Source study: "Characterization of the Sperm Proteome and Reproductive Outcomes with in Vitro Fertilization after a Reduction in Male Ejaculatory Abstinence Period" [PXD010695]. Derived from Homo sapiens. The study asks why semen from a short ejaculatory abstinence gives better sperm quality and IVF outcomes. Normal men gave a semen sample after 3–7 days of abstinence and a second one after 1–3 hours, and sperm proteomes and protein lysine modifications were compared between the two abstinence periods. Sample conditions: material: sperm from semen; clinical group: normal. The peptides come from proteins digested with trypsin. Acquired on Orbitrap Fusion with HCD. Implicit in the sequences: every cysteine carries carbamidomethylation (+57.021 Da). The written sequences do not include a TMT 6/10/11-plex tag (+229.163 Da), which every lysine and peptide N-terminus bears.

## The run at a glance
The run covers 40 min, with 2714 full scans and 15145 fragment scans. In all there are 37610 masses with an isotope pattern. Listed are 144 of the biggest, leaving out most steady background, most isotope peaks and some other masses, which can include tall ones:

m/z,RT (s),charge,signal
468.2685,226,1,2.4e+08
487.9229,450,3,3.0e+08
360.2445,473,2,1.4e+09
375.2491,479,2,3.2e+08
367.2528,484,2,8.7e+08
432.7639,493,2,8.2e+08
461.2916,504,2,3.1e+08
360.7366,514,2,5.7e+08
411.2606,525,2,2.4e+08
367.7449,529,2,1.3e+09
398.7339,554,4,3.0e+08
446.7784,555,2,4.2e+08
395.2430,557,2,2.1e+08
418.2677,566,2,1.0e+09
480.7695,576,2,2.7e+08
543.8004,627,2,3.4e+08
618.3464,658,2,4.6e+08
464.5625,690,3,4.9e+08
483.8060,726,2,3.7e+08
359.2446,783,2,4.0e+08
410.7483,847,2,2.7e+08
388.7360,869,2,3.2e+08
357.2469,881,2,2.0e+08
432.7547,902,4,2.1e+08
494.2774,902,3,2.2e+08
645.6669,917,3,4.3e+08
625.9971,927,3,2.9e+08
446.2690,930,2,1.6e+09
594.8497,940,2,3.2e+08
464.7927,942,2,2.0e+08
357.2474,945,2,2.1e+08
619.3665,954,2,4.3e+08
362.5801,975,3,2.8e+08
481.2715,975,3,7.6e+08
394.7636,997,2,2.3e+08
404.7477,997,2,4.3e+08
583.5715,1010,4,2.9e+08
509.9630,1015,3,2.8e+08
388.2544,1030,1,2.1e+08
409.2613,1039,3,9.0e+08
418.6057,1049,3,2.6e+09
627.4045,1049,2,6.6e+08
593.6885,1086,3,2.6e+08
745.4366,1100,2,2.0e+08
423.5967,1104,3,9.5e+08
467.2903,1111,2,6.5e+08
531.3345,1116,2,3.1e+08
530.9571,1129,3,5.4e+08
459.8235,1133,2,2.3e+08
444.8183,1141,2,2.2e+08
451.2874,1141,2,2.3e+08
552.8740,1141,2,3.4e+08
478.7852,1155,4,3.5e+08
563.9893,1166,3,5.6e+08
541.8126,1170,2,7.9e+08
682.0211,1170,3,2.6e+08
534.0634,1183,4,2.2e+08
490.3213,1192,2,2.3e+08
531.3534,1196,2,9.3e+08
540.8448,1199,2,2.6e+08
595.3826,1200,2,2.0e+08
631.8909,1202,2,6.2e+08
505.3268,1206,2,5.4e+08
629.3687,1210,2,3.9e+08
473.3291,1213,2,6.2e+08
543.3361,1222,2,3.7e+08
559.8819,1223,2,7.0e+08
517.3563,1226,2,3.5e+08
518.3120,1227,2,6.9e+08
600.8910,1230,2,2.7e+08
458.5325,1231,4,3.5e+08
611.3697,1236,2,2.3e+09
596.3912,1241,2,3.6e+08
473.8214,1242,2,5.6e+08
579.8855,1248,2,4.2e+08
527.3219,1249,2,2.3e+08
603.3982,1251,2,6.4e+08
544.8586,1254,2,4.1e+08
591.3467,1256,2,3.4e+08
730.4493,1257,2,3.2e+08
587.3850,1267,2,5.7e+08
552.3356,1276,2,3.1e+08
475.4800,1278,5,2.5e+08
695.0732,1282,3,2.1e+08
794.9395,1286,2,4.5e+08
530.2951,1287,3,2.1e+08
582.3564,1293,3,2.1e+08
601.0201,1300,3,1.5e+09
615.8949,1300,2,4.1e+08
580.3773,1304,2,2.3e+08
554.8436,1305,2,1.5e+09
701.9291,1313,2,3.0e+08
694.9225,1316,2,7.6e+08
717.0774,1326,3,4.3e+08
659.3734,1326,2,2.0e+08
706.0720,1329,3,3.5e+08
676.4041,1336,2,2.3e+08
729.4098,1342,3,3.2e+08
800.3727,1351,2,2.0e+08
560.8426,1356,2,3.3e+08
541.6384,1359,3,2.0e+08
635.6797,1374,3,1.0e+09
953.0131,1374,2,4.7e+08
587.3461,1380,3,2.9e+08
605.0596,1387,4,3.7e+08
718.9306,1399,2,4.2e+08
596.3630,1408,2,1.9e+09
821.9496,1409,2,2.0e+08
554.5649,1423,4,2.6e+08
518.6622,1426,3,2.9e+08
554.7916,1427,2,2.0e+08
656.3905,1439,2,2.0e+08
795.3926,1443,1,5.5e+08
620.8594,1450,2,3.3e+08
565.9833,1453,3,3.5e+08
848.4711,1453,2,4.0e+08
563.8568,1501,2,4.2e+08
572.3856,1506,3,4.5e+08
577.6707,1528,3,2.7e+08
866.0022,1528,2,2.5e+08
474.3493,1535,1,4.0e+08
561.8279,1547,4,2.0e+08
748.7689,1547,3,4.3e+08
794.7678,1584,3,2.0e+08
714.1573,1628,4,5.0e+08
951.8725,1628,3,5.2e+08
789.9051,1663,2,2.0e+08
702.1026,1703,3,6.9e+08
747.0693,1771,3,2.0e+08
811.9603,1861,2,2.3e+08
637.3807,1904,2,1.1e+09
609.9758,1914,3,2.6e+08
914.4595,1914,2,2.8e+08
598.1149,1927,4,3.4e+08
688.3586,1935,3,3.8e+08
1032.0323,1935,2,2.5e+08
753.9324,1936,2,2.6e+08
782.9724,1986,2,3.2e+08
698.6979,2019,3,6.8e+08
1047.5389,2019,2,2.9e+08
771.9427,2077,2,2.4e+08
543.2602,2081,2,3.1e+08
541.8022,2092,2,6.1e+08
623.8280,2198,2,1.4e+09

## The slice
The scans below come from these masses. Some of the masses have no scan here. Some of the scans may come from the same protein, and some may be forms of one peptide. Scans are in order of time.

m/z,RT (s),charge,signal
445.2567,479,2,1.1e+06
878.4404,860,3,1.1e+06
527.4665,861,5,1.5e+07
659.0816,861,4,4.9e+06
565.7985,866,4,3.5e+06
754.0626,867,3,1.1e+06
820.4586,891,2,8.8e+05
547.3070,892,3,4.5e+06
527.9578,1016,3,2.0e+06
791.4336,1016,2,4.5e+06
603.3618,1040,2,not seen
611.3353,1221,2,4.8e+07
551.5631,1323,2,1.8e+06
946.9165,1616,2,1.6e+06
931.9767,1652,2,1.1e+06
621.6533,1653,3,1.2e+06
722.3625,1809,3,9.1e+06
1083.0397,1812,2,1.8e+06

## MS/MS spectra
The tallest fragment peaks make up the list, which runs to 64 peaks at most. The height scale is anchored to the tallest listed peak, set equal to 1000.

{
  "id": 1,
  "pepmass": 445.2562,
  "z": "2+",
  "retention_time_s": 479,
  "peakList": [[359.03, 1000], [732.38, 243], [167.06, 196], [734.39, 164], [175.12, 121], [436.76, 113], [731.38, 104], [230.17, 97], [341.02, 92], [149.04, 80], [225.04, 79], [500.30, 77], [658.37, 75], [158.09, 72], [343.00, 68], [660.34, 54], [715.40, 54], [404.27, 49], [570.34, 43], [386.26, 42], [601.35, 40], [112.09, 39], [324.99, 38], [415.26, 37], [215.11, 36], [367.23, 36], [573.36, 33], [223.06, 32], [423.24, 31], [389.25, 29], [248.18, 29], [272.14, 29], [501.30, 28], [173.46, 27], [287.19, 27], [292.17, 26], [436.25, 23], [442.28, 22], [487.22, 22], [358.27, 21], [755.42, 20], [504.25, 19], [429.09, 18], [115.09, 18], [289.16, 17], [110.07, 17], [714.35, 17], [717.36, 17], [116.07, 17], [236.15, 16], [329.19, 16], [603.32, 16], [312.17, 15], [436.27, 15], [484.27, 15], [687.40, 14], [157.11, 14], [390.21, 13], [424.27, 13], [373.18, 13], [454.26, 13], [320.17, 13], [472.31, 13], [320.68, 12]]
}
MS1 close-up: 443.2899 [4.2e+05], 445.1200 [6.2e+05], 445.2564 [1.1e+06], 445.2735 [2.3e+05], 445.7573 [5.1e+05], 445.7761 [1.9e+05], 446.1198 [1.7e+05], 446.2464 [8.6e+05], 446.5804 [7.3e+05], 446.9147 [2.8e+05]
Peak labels: y1+ +R at 175.12, y3+ +GG at 289.16, y4+ +T at 390.21, y6+ +VN at 603.32, b1+ +G at 287.19, b2+ +V at 386.26, b3+ +N at 500.30, b4+ +T at 601.35, b5+ +G at 658.37, b6+ +G at 715.40, y1-H2O+ at 157.11, y1-NH3+ at 158.09, y2-NH3+ at 215.11, y3-NH3+ at 272.14, y4-NH3+ at 373.18, y5-NH3+ at 487.22, a2+ at 358.27, a3+ at 472.31, a4+ at 573.36, a6+ at 687.40, precursor-H2O++ at 436.25, immonium R-NH3 at 112.09, whole tag at 230.17
Suggested sequence: GVNTGGR, probability 99%

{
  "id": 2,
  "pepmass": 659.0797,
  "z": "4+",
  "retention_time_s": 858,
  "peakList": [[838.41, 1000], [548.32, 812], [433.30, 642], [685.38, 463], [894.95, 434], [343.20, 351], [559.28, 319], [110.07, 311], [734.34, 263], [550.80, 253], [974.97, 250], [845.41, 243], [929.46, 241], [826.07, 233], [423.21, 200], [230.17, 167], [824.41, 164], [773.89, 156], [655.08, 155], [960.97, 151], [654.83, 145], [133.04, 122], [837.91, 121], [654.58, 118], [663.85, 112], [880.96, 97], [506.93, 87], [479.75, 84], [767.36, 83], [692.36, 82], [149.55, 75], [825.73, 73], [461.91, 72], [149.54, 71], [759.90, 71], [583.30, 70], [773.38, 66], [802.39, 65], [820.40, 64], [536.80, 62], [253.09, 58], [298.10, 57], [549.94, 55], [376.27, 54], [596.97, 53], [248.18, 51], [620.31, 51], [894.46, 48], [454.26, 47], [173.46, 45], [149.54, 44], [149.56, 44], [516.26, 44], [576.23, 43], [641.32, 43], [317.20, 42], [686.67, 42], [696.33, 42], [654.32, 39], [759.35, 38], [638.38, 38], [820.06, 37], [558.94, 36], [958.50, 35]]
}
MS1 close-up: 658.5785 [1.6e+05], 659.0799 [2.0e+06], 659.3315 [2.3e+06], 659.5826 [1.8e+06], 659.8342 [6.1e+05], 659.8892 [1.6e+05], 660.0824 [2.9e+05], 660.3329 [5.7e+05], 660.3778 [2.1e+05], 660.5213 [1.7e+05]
Peak labels: y1+ +K at 376.27, y2+ +G at 433.30, y3+ +D at 548.32, y4+ +H at 685.38, y4++ at 343.20, y5+ +C at 845.41, y5++ at 423.21, y6+ +I at 958.50, y6++ at 479.75, y9++ +GYE at 654.32, y11++ +PE at 767.36, b1+ +S at 317.20, b2+ +H at 454.26, b3+ +E at 583.30, b5++ +CK at 550.80, b7++ +PE at 663.85, b8++ +G at 692.36, b8+++ at 461.91, b9++ +Y at 773.89, b9+++ at 516.26, b10++ +E at 838.41, b10+++ at 559.28, b11++ +I at 894.95, b11+++ at 596.97, b12++ +C at 974.97, b14+++ +HD at 734.34, precursor-H2O++++ at 654.58, precursor-NH3++++ at 654.83, int(HD) at 253.09, int(CH) at 298.10, int(PEGYE) at 576.23, immonium H at 110.07, immonium C(cam) at 133.04, whole tag at 230.17, precursor-NH3++++ iso1 at 655.08
Suggested sequence: SHECKPEGYEICHDGK, probability 99%

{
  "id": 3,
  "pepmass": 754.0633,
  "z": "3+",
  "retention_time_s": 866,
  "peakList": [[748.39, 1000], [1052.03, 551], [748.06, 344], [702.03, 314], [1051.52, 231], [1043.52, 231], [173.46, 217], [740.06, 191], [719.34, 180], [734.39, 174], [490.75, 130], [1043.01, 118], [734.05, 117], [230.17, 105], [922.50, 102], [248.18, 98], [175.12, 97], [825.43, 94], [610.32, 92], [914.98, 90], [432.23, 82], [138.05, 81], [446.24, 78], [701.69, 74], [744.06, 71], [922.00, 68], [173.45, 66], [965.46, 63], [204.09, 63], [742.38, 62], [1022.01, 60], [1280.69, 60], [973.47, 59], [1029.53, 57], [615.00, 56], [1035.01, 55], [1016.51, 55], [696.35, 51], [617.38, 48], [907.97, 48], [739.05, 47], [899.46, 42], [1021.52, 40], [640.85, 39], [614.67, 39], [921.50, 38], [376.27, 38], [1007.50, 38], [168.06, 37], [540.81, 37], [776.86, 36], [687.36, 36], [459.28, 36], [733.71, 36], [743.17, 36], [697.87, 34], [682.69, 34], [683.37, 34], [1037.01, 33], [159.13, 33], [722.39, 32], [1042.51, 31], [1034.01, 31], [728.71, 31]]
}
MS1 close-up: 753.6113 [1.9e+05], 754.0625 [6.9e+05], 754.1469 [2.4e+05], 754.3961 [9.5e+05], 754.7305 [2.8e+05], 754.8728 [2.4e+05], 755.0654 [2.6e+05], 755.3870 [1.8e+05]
Peak labels: y1+ +R at 175.12, y4+ +PSS at 446.24, y8++ at 490.75, y13++ at 914.98, y13+++ at 610.32, b2+ +SD at 432.23, b4++ +KQ at 459.28, b5++ +Y at 540.81, b7+ +AE at 1280.69, b7++ at 640.85, b8++ +N at 697.87, b11++ +YTR at 907.97, b11-NH3++ at 899.46, b14-NH3++ at 1035.01, precursor-H2O+++ at 748.06, precursor-NH3+++ at 748.39, whole tag at 230.17
Suggested sequence: SDKQYAENYTRPSSR, probability 99%

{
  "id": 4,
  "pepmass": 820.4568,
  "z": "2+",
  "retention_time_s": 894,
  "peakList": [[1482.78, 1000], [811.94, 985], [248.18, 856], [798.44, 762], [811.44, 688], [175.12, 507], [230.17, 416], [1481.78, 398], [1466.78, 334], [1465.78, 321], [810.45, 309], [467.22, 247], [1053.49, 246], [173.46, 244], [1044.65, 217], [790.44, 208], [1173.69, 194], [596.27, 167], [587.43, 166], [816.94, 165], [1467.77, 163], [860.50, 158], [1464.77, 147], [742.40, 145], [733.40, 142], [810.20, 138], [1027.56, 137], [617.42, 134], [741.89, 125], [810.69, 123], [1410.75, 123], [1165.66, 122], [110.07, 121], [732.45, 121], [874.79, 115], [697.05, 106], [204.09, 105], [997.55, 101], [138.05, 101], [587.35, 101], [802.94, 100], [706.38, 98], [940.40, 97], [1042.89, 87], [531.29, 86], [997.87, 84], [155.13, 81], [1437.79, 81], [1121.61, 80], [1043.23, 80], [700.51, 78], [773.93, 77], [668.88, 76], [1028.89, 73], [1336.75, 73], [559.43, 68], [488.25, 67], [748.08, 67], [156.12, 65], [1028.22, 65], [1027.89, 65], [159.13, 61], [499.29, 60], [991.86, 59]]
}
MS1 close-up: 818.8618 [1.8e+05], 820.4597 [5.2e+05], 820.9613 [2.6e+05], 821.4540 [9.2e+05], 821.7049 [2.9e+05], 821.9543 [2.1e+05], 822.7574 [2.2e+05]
Peak labels: y1+ +R at 175.12, y3+ +YE at 467.22, y4+ +E at 596.27, y7+ +SQE at 940.40, y8+ +L at 1053.49, b1+ +K at 587.43, b2+ +L at 700.51, b5+ +SQE at 1044.65, b6+ +E at 1173.69, b6++ at 587.35, b7+ +Y at 1336.75, b7++ at 668.88, b8+ +E at 1465.78, b8++ at 733.40, a1+ at 559.43, a8+ at 1437.79, precursor-NH3++ at 811.94, whole tag at 230.17, b8+ iso1 at 1466.78
Suggested sequence: KLSQEEYER, probability 99%

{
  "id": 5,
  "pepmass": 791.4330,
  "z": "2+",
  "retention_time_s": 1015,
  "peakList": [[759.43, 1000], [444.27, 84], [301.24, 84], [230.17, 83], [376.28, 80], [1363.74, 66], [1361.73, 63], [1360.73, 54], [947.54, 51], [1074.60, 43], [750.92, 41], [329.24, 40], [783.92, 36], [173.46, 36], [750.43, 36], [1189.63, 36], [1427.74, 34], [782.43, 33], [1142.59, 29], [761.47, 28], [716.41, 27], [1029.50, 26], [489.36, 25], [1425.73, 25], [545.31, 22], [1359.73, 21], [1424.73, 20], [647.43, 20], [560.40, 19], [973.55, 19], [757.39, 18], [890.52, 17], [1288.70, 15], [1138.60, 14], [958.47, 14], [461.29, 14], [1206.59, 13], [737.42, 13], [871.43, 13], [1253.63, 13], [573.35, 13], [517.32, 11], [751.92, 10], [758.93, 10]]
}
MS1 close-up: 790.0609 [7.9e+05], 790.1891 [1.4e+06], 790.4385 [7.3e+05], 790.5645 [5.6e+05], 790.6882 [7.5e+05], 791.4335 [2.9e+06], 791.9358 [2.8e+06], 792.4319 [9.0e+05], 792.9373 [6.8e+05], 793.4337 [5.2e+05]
Peak labels: y1+ +K at 376.28, y2+ +I at 489.36, y3+ +A at 560.40, y4+ +S at 647.43, y5+ +N at 761.47, y6+ +E at 890.52, y8+ +TM(+15.99) at 1138.60, y9+ +D at 1253.63, b1+ +V at 329.24, b2+ +D at 444.27, b3+ +T at 545.31, b9+ at 1206.59, y7-CH4SO+ at 973.55, y8-CH4SO+ at 1074.60, y9-CH4SO+ at 1189.63, b5-CH4SO+ at 757.39, b6-CH4SO+ at 871.43, b7-CH4SO+ at 958.47, b8-CH4SO+ at 1029.50, b9-CH4SO+ at 1142.59, a1+ at 301.24, a3+ at 517.32, precursor-CH4SO++ at 759.43, precursor-H2O++ at 782.43, whole tag at 230.17
Suggested sequence: VDTM(+15.99)ENSAIK, probability 99%

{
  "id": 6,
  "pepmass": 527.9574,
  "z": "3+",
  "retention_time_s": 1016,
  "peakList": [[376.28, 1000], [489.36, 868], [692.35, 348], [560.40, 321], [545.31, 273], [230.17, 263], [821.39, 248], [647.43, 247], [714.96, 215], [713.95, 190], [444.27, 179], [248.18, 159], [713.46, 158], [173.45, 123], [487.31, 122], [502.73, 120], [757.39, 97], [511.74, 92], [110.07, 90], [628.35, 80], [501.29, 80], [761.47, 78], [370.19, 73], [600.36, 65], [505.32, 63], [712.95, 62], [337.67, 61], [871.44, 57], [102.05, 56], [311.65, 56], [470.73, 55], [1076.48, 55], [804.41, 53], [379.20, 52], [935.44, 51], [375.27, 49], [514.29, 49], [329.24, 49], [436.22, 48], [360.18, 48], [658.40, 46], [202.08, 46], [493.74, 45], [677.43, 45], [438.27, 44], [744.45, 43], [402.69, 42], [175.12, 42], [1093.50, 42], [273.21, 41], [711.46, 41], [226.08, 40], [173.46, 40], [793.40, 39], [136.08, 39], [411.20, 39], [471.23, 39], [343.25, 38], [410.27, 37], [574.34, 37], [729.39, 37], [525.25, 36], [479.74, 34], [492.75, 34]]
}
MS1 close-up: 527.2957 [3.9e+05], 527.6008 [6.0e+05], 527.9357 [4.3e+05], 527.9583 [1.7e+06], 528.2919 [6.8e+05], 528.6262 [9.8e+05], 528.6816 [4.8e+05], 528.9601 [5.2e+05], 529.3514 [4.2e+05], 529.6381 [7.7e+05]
The same neutral mass as scan 5, in a different charge state and at about the same time. The peaks in common include scan 5's b1+, b2+, b3+, y1+, y2+, y3+, y4+ and y5+.
Peak labels: y1+ +K at 376.28, y2+ +I at 489.36, y3+ +A at 560.40, y4+ +S at 647.43, y5+ +N at 761.47, b1+ +V at 329.24, b2+ +D at 444.27, b3+ +T at 545.31, b4+ +M(+15.99) at 692.35, b5+ +E at 821.39, b6+ +N at 935.44, b8+ +SA at 1093.50, y5-NH3+ at 744.45, b4-CH4SO+ at 628.35, b5-CH4SO+ at 757.39, b6-CH4SO+ at 871.44, b8-NH3+ at 1076.48, a5+ at 793.40, int(NS) at 202.08, immonium E at 102.05, whole tag at 230.17
Suggested sequence: VDTM(+15.99)ENSAIK, probability 99%

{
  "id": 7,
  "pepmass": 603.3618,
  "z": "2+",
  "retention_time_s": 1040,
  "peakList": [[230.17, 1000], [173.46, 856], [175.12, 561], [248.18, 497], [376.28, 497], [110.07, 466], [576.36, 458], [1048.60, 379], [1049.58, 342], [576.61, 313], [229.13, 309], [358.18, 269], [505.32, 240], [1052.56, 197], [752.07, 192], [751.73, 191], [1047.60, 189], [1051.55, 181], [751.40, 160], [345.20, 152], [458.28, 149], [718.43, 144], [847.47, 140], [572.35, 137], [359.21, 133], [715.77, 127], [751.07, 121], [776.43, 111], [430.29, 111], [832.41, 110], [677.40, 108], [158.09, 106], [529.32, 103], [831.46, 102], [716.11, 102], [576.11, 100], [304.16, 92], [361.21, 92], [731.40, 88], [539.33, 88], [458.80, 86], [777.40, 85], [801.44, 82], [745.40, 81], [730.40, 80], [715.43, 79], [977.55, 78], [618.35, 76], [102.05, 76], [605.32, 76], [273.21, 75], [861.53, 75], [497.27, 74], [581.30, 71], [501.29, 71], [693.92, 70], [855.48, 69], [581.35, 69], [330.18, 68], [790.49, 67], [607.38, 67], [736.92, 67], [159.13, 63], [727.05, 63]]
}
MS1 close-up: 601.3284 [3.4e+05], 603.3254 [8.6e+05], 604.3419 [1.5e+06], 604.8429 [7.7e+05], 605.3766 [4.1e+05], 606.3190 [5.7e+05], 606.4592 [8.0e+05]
Peak labels: y1+ +K at 376.28, y2+ +E at 505.32, y3+ +A at 576.36, y4+ +T at 677.40, y5+ +L at 790.49, y6+ +A at 861.53, b1+ +D at 345.20, b3+ +AL at 529.32, immonium E at 102.05, whole tag at 230.17
Suggested sequence: DALTAEK, probability 90%

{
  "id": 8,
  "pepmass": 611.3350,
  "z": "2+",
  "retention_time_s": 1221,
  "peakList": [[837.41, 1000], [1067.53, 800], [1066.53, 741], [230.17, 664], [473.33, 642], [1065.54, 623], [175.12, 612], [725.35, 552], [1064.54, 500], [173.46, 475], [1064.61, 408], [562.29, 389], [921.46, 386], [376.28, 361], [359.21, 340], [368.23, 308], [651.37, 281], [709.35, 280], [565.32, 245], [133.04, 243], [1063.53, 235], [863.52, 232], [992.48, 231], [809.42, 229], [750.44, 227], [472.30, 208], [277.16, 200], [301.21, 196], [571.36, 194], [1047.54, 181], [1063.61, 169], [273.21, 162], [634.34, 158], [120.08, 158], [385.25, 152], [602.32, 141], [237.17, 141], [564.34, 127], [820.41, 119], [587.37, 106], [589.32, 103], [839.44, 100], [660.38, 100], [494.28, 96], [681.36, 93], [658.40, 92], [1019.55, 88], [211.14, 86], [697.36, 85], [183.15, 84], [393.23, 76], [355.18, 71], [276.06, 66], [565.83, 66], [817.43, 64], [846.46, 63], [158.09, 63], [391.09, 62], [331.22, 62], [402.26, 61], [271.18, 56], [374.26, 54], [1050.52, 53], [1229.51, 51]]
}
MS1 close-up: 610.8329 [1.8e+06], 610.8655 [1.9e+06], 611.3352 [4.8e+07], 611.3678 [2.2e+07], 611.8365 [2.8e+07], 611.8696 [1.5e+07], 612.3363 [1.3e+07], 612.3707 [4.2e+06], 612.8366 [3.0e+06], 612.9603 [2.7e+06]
Peak labels: y1+ +R at 175.12, y3+ +PL at 385.25, y5+ +FQ at 660.38, y6+ +C at 820.41, y7+ +T at 921.46, b1+ +A at 301.21, b2+ +T at 402.26, b3+ +C at 562.29, b4+ +F at 709.35, b5+ +Q at 837.41, b7+ +PL at 1047.54, y1-NH3+ at 158.09, y2-NH3+ at 271.18, y3-NH3+ at 368.23, a1+ at 273.21, a2+ at 374.26, a4+ at 681.36, a5+ at 809.42, a7+ at 1019.55, precursor-H2O++ at 602.32, immonium F at 120.08, immonium C(cam) at 133.04, whole tag at 230.17
Suggested sequence: ATCFQPLR, probability 99%
Probably co-isolated: EIVSGMK, 2+, precursor 611.37. Ions: y1+ at 376.28, b2+ at 472.30, y3+ at 564.34, b3+ at 571.36, y4+ at 651.37, b4+ at 658.40, y5+ at 750.44, b6+ at 846.46, y6+ at 863.52

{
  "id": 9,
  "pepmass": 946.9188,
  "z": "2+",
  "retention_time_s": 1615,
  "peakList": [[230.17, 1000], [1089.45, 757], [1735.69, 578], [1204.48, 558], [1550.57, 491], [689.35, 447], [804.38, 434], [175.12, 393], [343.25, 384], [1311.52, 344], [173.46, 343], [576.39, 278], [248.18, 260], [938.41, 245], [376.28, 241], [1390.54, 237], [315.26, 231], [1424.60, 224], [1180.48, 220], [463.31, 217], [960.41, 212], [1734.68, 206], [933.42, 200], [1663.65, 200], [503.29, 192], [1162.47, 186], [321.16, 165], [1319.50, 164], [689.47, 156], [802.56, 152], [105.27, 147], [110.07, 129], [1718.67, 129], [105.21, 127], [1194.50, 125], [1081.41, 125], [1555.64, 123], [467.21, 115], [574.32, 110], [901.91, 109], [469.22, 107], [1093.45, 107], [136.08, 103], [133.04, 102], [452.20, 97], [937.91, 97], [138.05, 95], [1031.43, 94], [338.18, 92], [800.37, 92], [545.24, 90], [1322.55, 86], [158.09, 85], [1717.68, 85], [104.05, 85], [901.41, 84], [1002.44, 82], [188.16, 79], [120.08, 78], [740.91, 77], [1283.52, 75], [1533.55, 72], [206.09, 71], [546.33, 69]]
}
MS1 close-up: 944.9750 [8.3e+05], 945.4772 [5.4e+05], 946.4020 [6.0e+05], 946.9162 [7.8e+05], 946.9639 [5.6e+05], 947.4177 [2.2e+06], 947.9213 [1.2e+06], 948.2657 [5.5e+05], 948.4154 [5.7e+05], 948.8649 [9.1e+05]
Peak labels: y1+ +R at 175.12, y2+ +Y at 338.18, y3+ +M at 469.22, y6+ +SML at 800.37, y7+ +C at 960.41, y8+ +E at 1089.45, y9+ +D at 1204.48, y10+ +D at 1319.50, y11+ +A at 1390.54, y12+ +C at 1550.57, b1+ +L at 343.25, b2+ +C at 503.29, b3+ +A at 574.32, b4+ +D at 689.35, b5+ +D at 804.38, b6+ +E at 933.42, b7+ +C at 1093.45, b8+ +S at 1180.48, b9+ +M at 1311.52, b10+ +L at 1424.60, b11+ +M at 1555.64, y1-NH3+ at 158.09, y2-NH3+ at 321.16, y3-NH3+ at 452.20, y12-NH3+ at 1533.55, b8-H2O+ at 1162.47, a1+ at 315.26, a3+ at 546.33, a9+ at 1283.52, precursor-H2O++ at 937.91, precursor-NH3++ at 938.41, immonium M at 104.05, immonium C(cam) at 133.04, immonium Y at 136.08, whole tag at 230.17
Suggested sequence: LCADDECSMLMYR, probability 99%

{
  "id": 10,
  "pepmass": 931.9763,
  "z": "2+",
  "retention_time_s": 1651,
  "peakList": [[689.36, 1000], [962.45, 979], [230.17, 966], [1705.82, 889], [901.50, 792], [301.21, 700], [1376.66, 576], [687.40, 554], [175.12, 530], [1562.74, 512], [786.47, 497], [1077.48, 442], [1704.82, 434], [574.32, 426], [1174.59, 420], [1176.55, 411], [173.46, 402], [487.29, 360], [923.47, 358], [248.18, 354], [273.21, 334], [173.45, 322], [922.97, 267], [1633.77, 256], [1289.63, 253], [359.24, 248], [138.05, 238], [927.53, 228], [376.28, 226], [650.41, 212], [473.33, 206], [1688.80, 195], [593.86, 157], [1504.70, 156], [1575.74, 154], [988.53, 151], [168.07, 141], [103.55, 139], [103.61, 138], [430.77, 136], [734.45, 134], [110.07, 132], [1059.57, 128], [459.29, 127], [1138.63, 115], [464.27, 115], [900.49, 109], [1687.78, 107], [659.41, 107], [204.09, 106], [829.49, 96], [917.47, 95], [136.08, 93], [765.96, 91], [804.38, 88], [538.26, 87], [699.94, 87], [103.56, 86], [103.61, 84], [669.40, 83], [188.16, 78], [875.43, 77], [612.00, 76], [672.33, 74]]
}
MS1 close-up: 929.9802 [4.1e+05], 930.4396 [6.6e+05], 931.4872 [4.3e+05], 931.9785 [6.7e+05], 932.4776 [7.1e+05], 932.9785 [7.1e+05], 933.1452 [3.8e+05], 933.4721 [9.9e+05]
Peak labels: y1+ +R at 175.12, y3+ +AI at 359.24, y6+ +NSE at 689.36, y7+ +D at 804.38, y8+ +A at 875.43, y9+ +S at 962.45, y10+ +D at 1077.48, y11+ +V at 1176.55, y12+ +L at 1289.63, y13+ +S at 1376.66, y14+ +W at 1562.74, b1+ +A at 301.21, b2+ +W at 487.29, b3+ +S at 574.32, b4+ +L at 687.40, b5+ +V at 786.47, b6+ +D at 901.50, b7+ +S at 988.53, b8+ +A at 1059.57, b9+ +D at 1174.59, b12+ +NSE at 1504.70, b13+ +A at 1575.74, y6-NH3+ at 672.33, b4-H2O+ at 669.40, a1+ at 273.21, a2+ at 459.29, a4+ at 659.41, precursor-H2O++ at 922.97, precursor-NH3++ at 923.47, whole tag at 230.17
Suggested sequence: AWSLVDSADNSEAIR, probability 99%

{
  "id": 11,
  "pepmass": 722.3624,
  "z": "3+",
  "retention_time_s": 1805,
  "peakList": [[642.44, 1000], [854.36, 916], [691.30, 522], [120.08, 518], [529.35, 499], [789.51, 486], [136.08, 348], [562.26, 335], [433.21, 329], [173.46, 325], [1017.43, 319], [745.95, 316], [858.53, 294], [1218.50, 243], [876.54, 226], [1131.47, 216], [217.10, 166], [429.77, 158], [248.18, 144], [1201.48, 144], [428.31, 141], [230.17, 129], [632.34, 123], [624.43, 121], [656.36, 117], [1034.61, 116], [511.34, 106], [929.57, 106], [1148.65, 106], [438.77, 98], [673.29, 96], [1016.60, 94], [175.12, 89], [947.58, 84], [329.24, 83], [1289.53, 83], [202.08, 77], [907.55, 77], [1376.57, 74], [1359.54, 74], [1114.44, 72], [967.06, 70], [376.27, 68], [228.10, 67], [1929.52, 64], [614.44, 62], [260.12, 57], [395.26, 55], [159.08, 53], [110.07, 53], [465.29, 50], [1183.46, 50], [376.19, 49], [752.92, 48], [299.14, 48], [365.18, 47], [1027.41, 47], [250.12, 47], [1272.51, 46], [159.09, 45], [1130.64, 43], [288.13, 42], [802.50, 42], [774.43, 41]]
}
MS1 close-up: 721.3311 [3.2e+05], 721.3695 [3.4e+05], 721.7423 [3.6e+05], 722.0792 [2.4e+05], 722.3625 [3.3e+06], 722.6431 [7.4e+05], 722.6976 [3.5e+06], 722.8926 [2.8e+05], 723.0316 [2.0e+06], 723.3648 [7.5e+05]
Peak labels: y1+ +R at 175.12, y3+ +SN at 376.19, y4+ +G at 433.21, y5+ +E at 562.26, y6+ +E at 691.30, y7+ +Y at 854.36, y8+ +Y at 1017.43, y9+ +N at 1131.47, y10+ +S at 1218.50, y11+ +A at 1289.53, y12+ +S at 1376.57, b1+ +V at 329.24, b2+ +V at 428.31, b3+ +T at 529.35, b4+ +I at 642.44, b5+ +F at 789.51, b6+ +S at 876.54, b7+ +A at 947.58, b8+ +S at 1034.61, b9+ +N at 1148.65, y6-H2O+ at 673.29, y9-NH3+ at 1114.44, y10-NH3+ at 1201.48, y11-NH3+ at 1272.51, y12-NH3+ at 1359.54, b3-H2O+ at 511.34, b4-H2O+ at 624.43, b6-H2O+ at 858.53, b7-H2O+ at 929.57, b8-H2O+ at 1016.60, b9-H2O+ at 1130.64, a4+ at 614.44, int(SA) at 159.08, int(SN) at 202.08, immonium F at 120.08, immonium Y at 136.08, whole tag at 230.17
Suggested sequence: VVTIFSASNYYEEGSNR, probability 99%

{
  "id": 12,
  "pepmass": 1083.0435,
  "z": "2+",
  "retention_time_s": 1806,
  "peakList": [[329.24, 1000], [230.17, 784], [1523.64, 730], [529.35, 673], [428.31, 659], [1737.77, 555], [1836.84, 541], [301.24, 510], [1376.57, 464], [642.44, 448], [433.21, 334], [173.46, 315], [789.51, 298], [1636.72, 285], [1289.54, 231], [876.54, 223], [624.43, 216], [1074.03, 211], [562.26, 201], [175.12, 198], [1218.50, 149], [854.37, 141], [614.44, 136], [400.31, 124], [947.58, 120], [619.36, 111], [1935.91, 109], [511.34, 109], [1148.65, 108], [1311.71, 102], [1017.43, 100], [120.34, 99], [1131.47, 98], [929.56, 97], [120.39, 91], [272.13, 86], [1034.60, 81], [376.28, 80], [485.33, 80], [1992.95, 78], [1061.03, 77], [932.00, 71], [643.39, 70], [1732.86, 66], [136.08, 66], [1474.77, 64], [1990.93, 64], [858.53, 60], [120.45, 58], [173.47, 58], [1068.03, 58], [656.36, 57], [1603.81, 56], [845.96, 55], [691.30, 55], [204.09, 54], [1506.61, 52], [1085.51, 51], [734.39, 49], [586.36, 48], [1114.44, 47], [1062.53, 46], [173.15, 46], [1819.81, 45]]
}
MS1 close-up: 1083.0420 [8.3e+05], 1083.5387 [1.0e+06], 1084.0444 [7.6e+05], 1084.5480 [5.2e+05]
The same neutral mass as scan 11, at another charge and at about the same time. Shared peaks include scan 11's y5+, y6+, y7+, y8+, y9+, y10+, y11+ and y12+.
Peak labels: y1+ +R at 175.12, y4+ +GSN at 433.21, y5+ +E at 562.26, y6+ +E at 691.30, y7+ +Y at 854.37, y8+ +Y at 1017.43, y9+ +N at 1131.47, y10+ +S at 1218.50, y11+ +A at 1289.54, y12+ +S at 1376.57, y13+ +F at 1523.64, y14+ +I at 1636.72, y15+ +T at 1737.77, y16+ +V at 1836.84, b1+ +V at 329.24, b2+ +V at 428.31, b3+ +T at 529.35, b4+ +I at 642.44, b5+ +F at 789.51, b6+ +S at 876.54, b7+ +A at 947.58, b8+ +S at 1034.60, b9+ +N at 1148.65, b10+ +Y at 1311.71, b11+ +Y at 1474.77, b12+ +E at 1603.81, b13+ +E at 1732.86, y2-NH3+ at 272.13, y9-NH3+ at 1114.44, y13-NH3+ at 1506.61, y16-NH3+ at 1819.81, b3-H2O+ at 511.34, b4-H2O+ at 624.43, b6-H2O+ at 858.53, b7-H2O+ at 929.56, a1+ at 301.24, a2+ at 400.31, a4+ at 614.44, precursor-H2O++ at 1074.03, immonium Y at 136.08, whole tag at 230.17
Suggested sequence: VVTIFSASNYYEEGSNR, probability 99%

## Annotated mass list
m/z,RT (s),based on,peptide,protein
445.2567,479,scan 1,GVNTGGR,MIA3
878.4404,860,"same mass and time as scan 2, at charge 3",SHECKPEGYEICHDGK,PPEF1
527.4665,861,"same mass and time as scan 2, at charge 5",SHECKPEGYEICHDGK,PPEF1
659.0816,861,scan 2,SHECKPEGYEICHDGK,PPEF1
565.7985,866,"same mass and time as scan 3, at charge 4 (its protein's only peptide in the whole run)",SDKQYAENYTRPSSR,LRRFIP2 (rests on one peptide)
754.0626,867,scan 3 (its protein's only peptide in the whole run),SDKQYAENYTRPSSR,LRRFIP2 (rests on one peptide)
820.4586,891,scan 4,KLSQEEYER,MIA3
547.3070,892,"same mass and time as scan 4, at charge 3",KLSQEEYER,MIA3
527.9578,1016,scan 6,VDTM(+15.99)ENSAIK,PPEF1
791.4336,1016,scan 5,VDTM(+15.99)ENSAIK,PPEF1
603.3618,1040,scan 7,DALTAEK,CACYBP
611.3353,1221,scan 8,ATCFQPLR,PPEF1
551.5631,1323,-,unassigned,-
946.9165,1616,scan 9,LCADDECSMLMYR,MIA3
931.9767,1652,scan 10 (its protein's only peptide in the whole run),AWSLVDSADNSEAIR,AFTPH (rests on one peptide)
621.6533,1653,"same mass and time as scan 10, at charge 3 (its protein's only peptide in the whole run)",AWSLVDSADNSEAIR,AFTPH (rests on one peptide)
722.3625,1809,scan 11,VVTIFSASNYYEEGSNR,PPEF1
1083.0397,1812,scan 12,VVTIFSASNYYEEGSNR,PPEF1

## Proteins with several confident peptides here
- Scans 1, 4 and 9: 3 peptides of Transport and Golgi organization protein 1 homolog (MIA3, Q5JRA6). These scans cover residues 37-49, 798-804 and 1537-1545 of its 1907 residues.
- Scans 2, 5, 6, 8, 11 and 12: 4 peptides of Serine/threonine-protein phosphatase with EF-hands 1 (PPEF1, O14829). These scans cover residues 402-434, 456-463 and 466-475 of its 653 residues.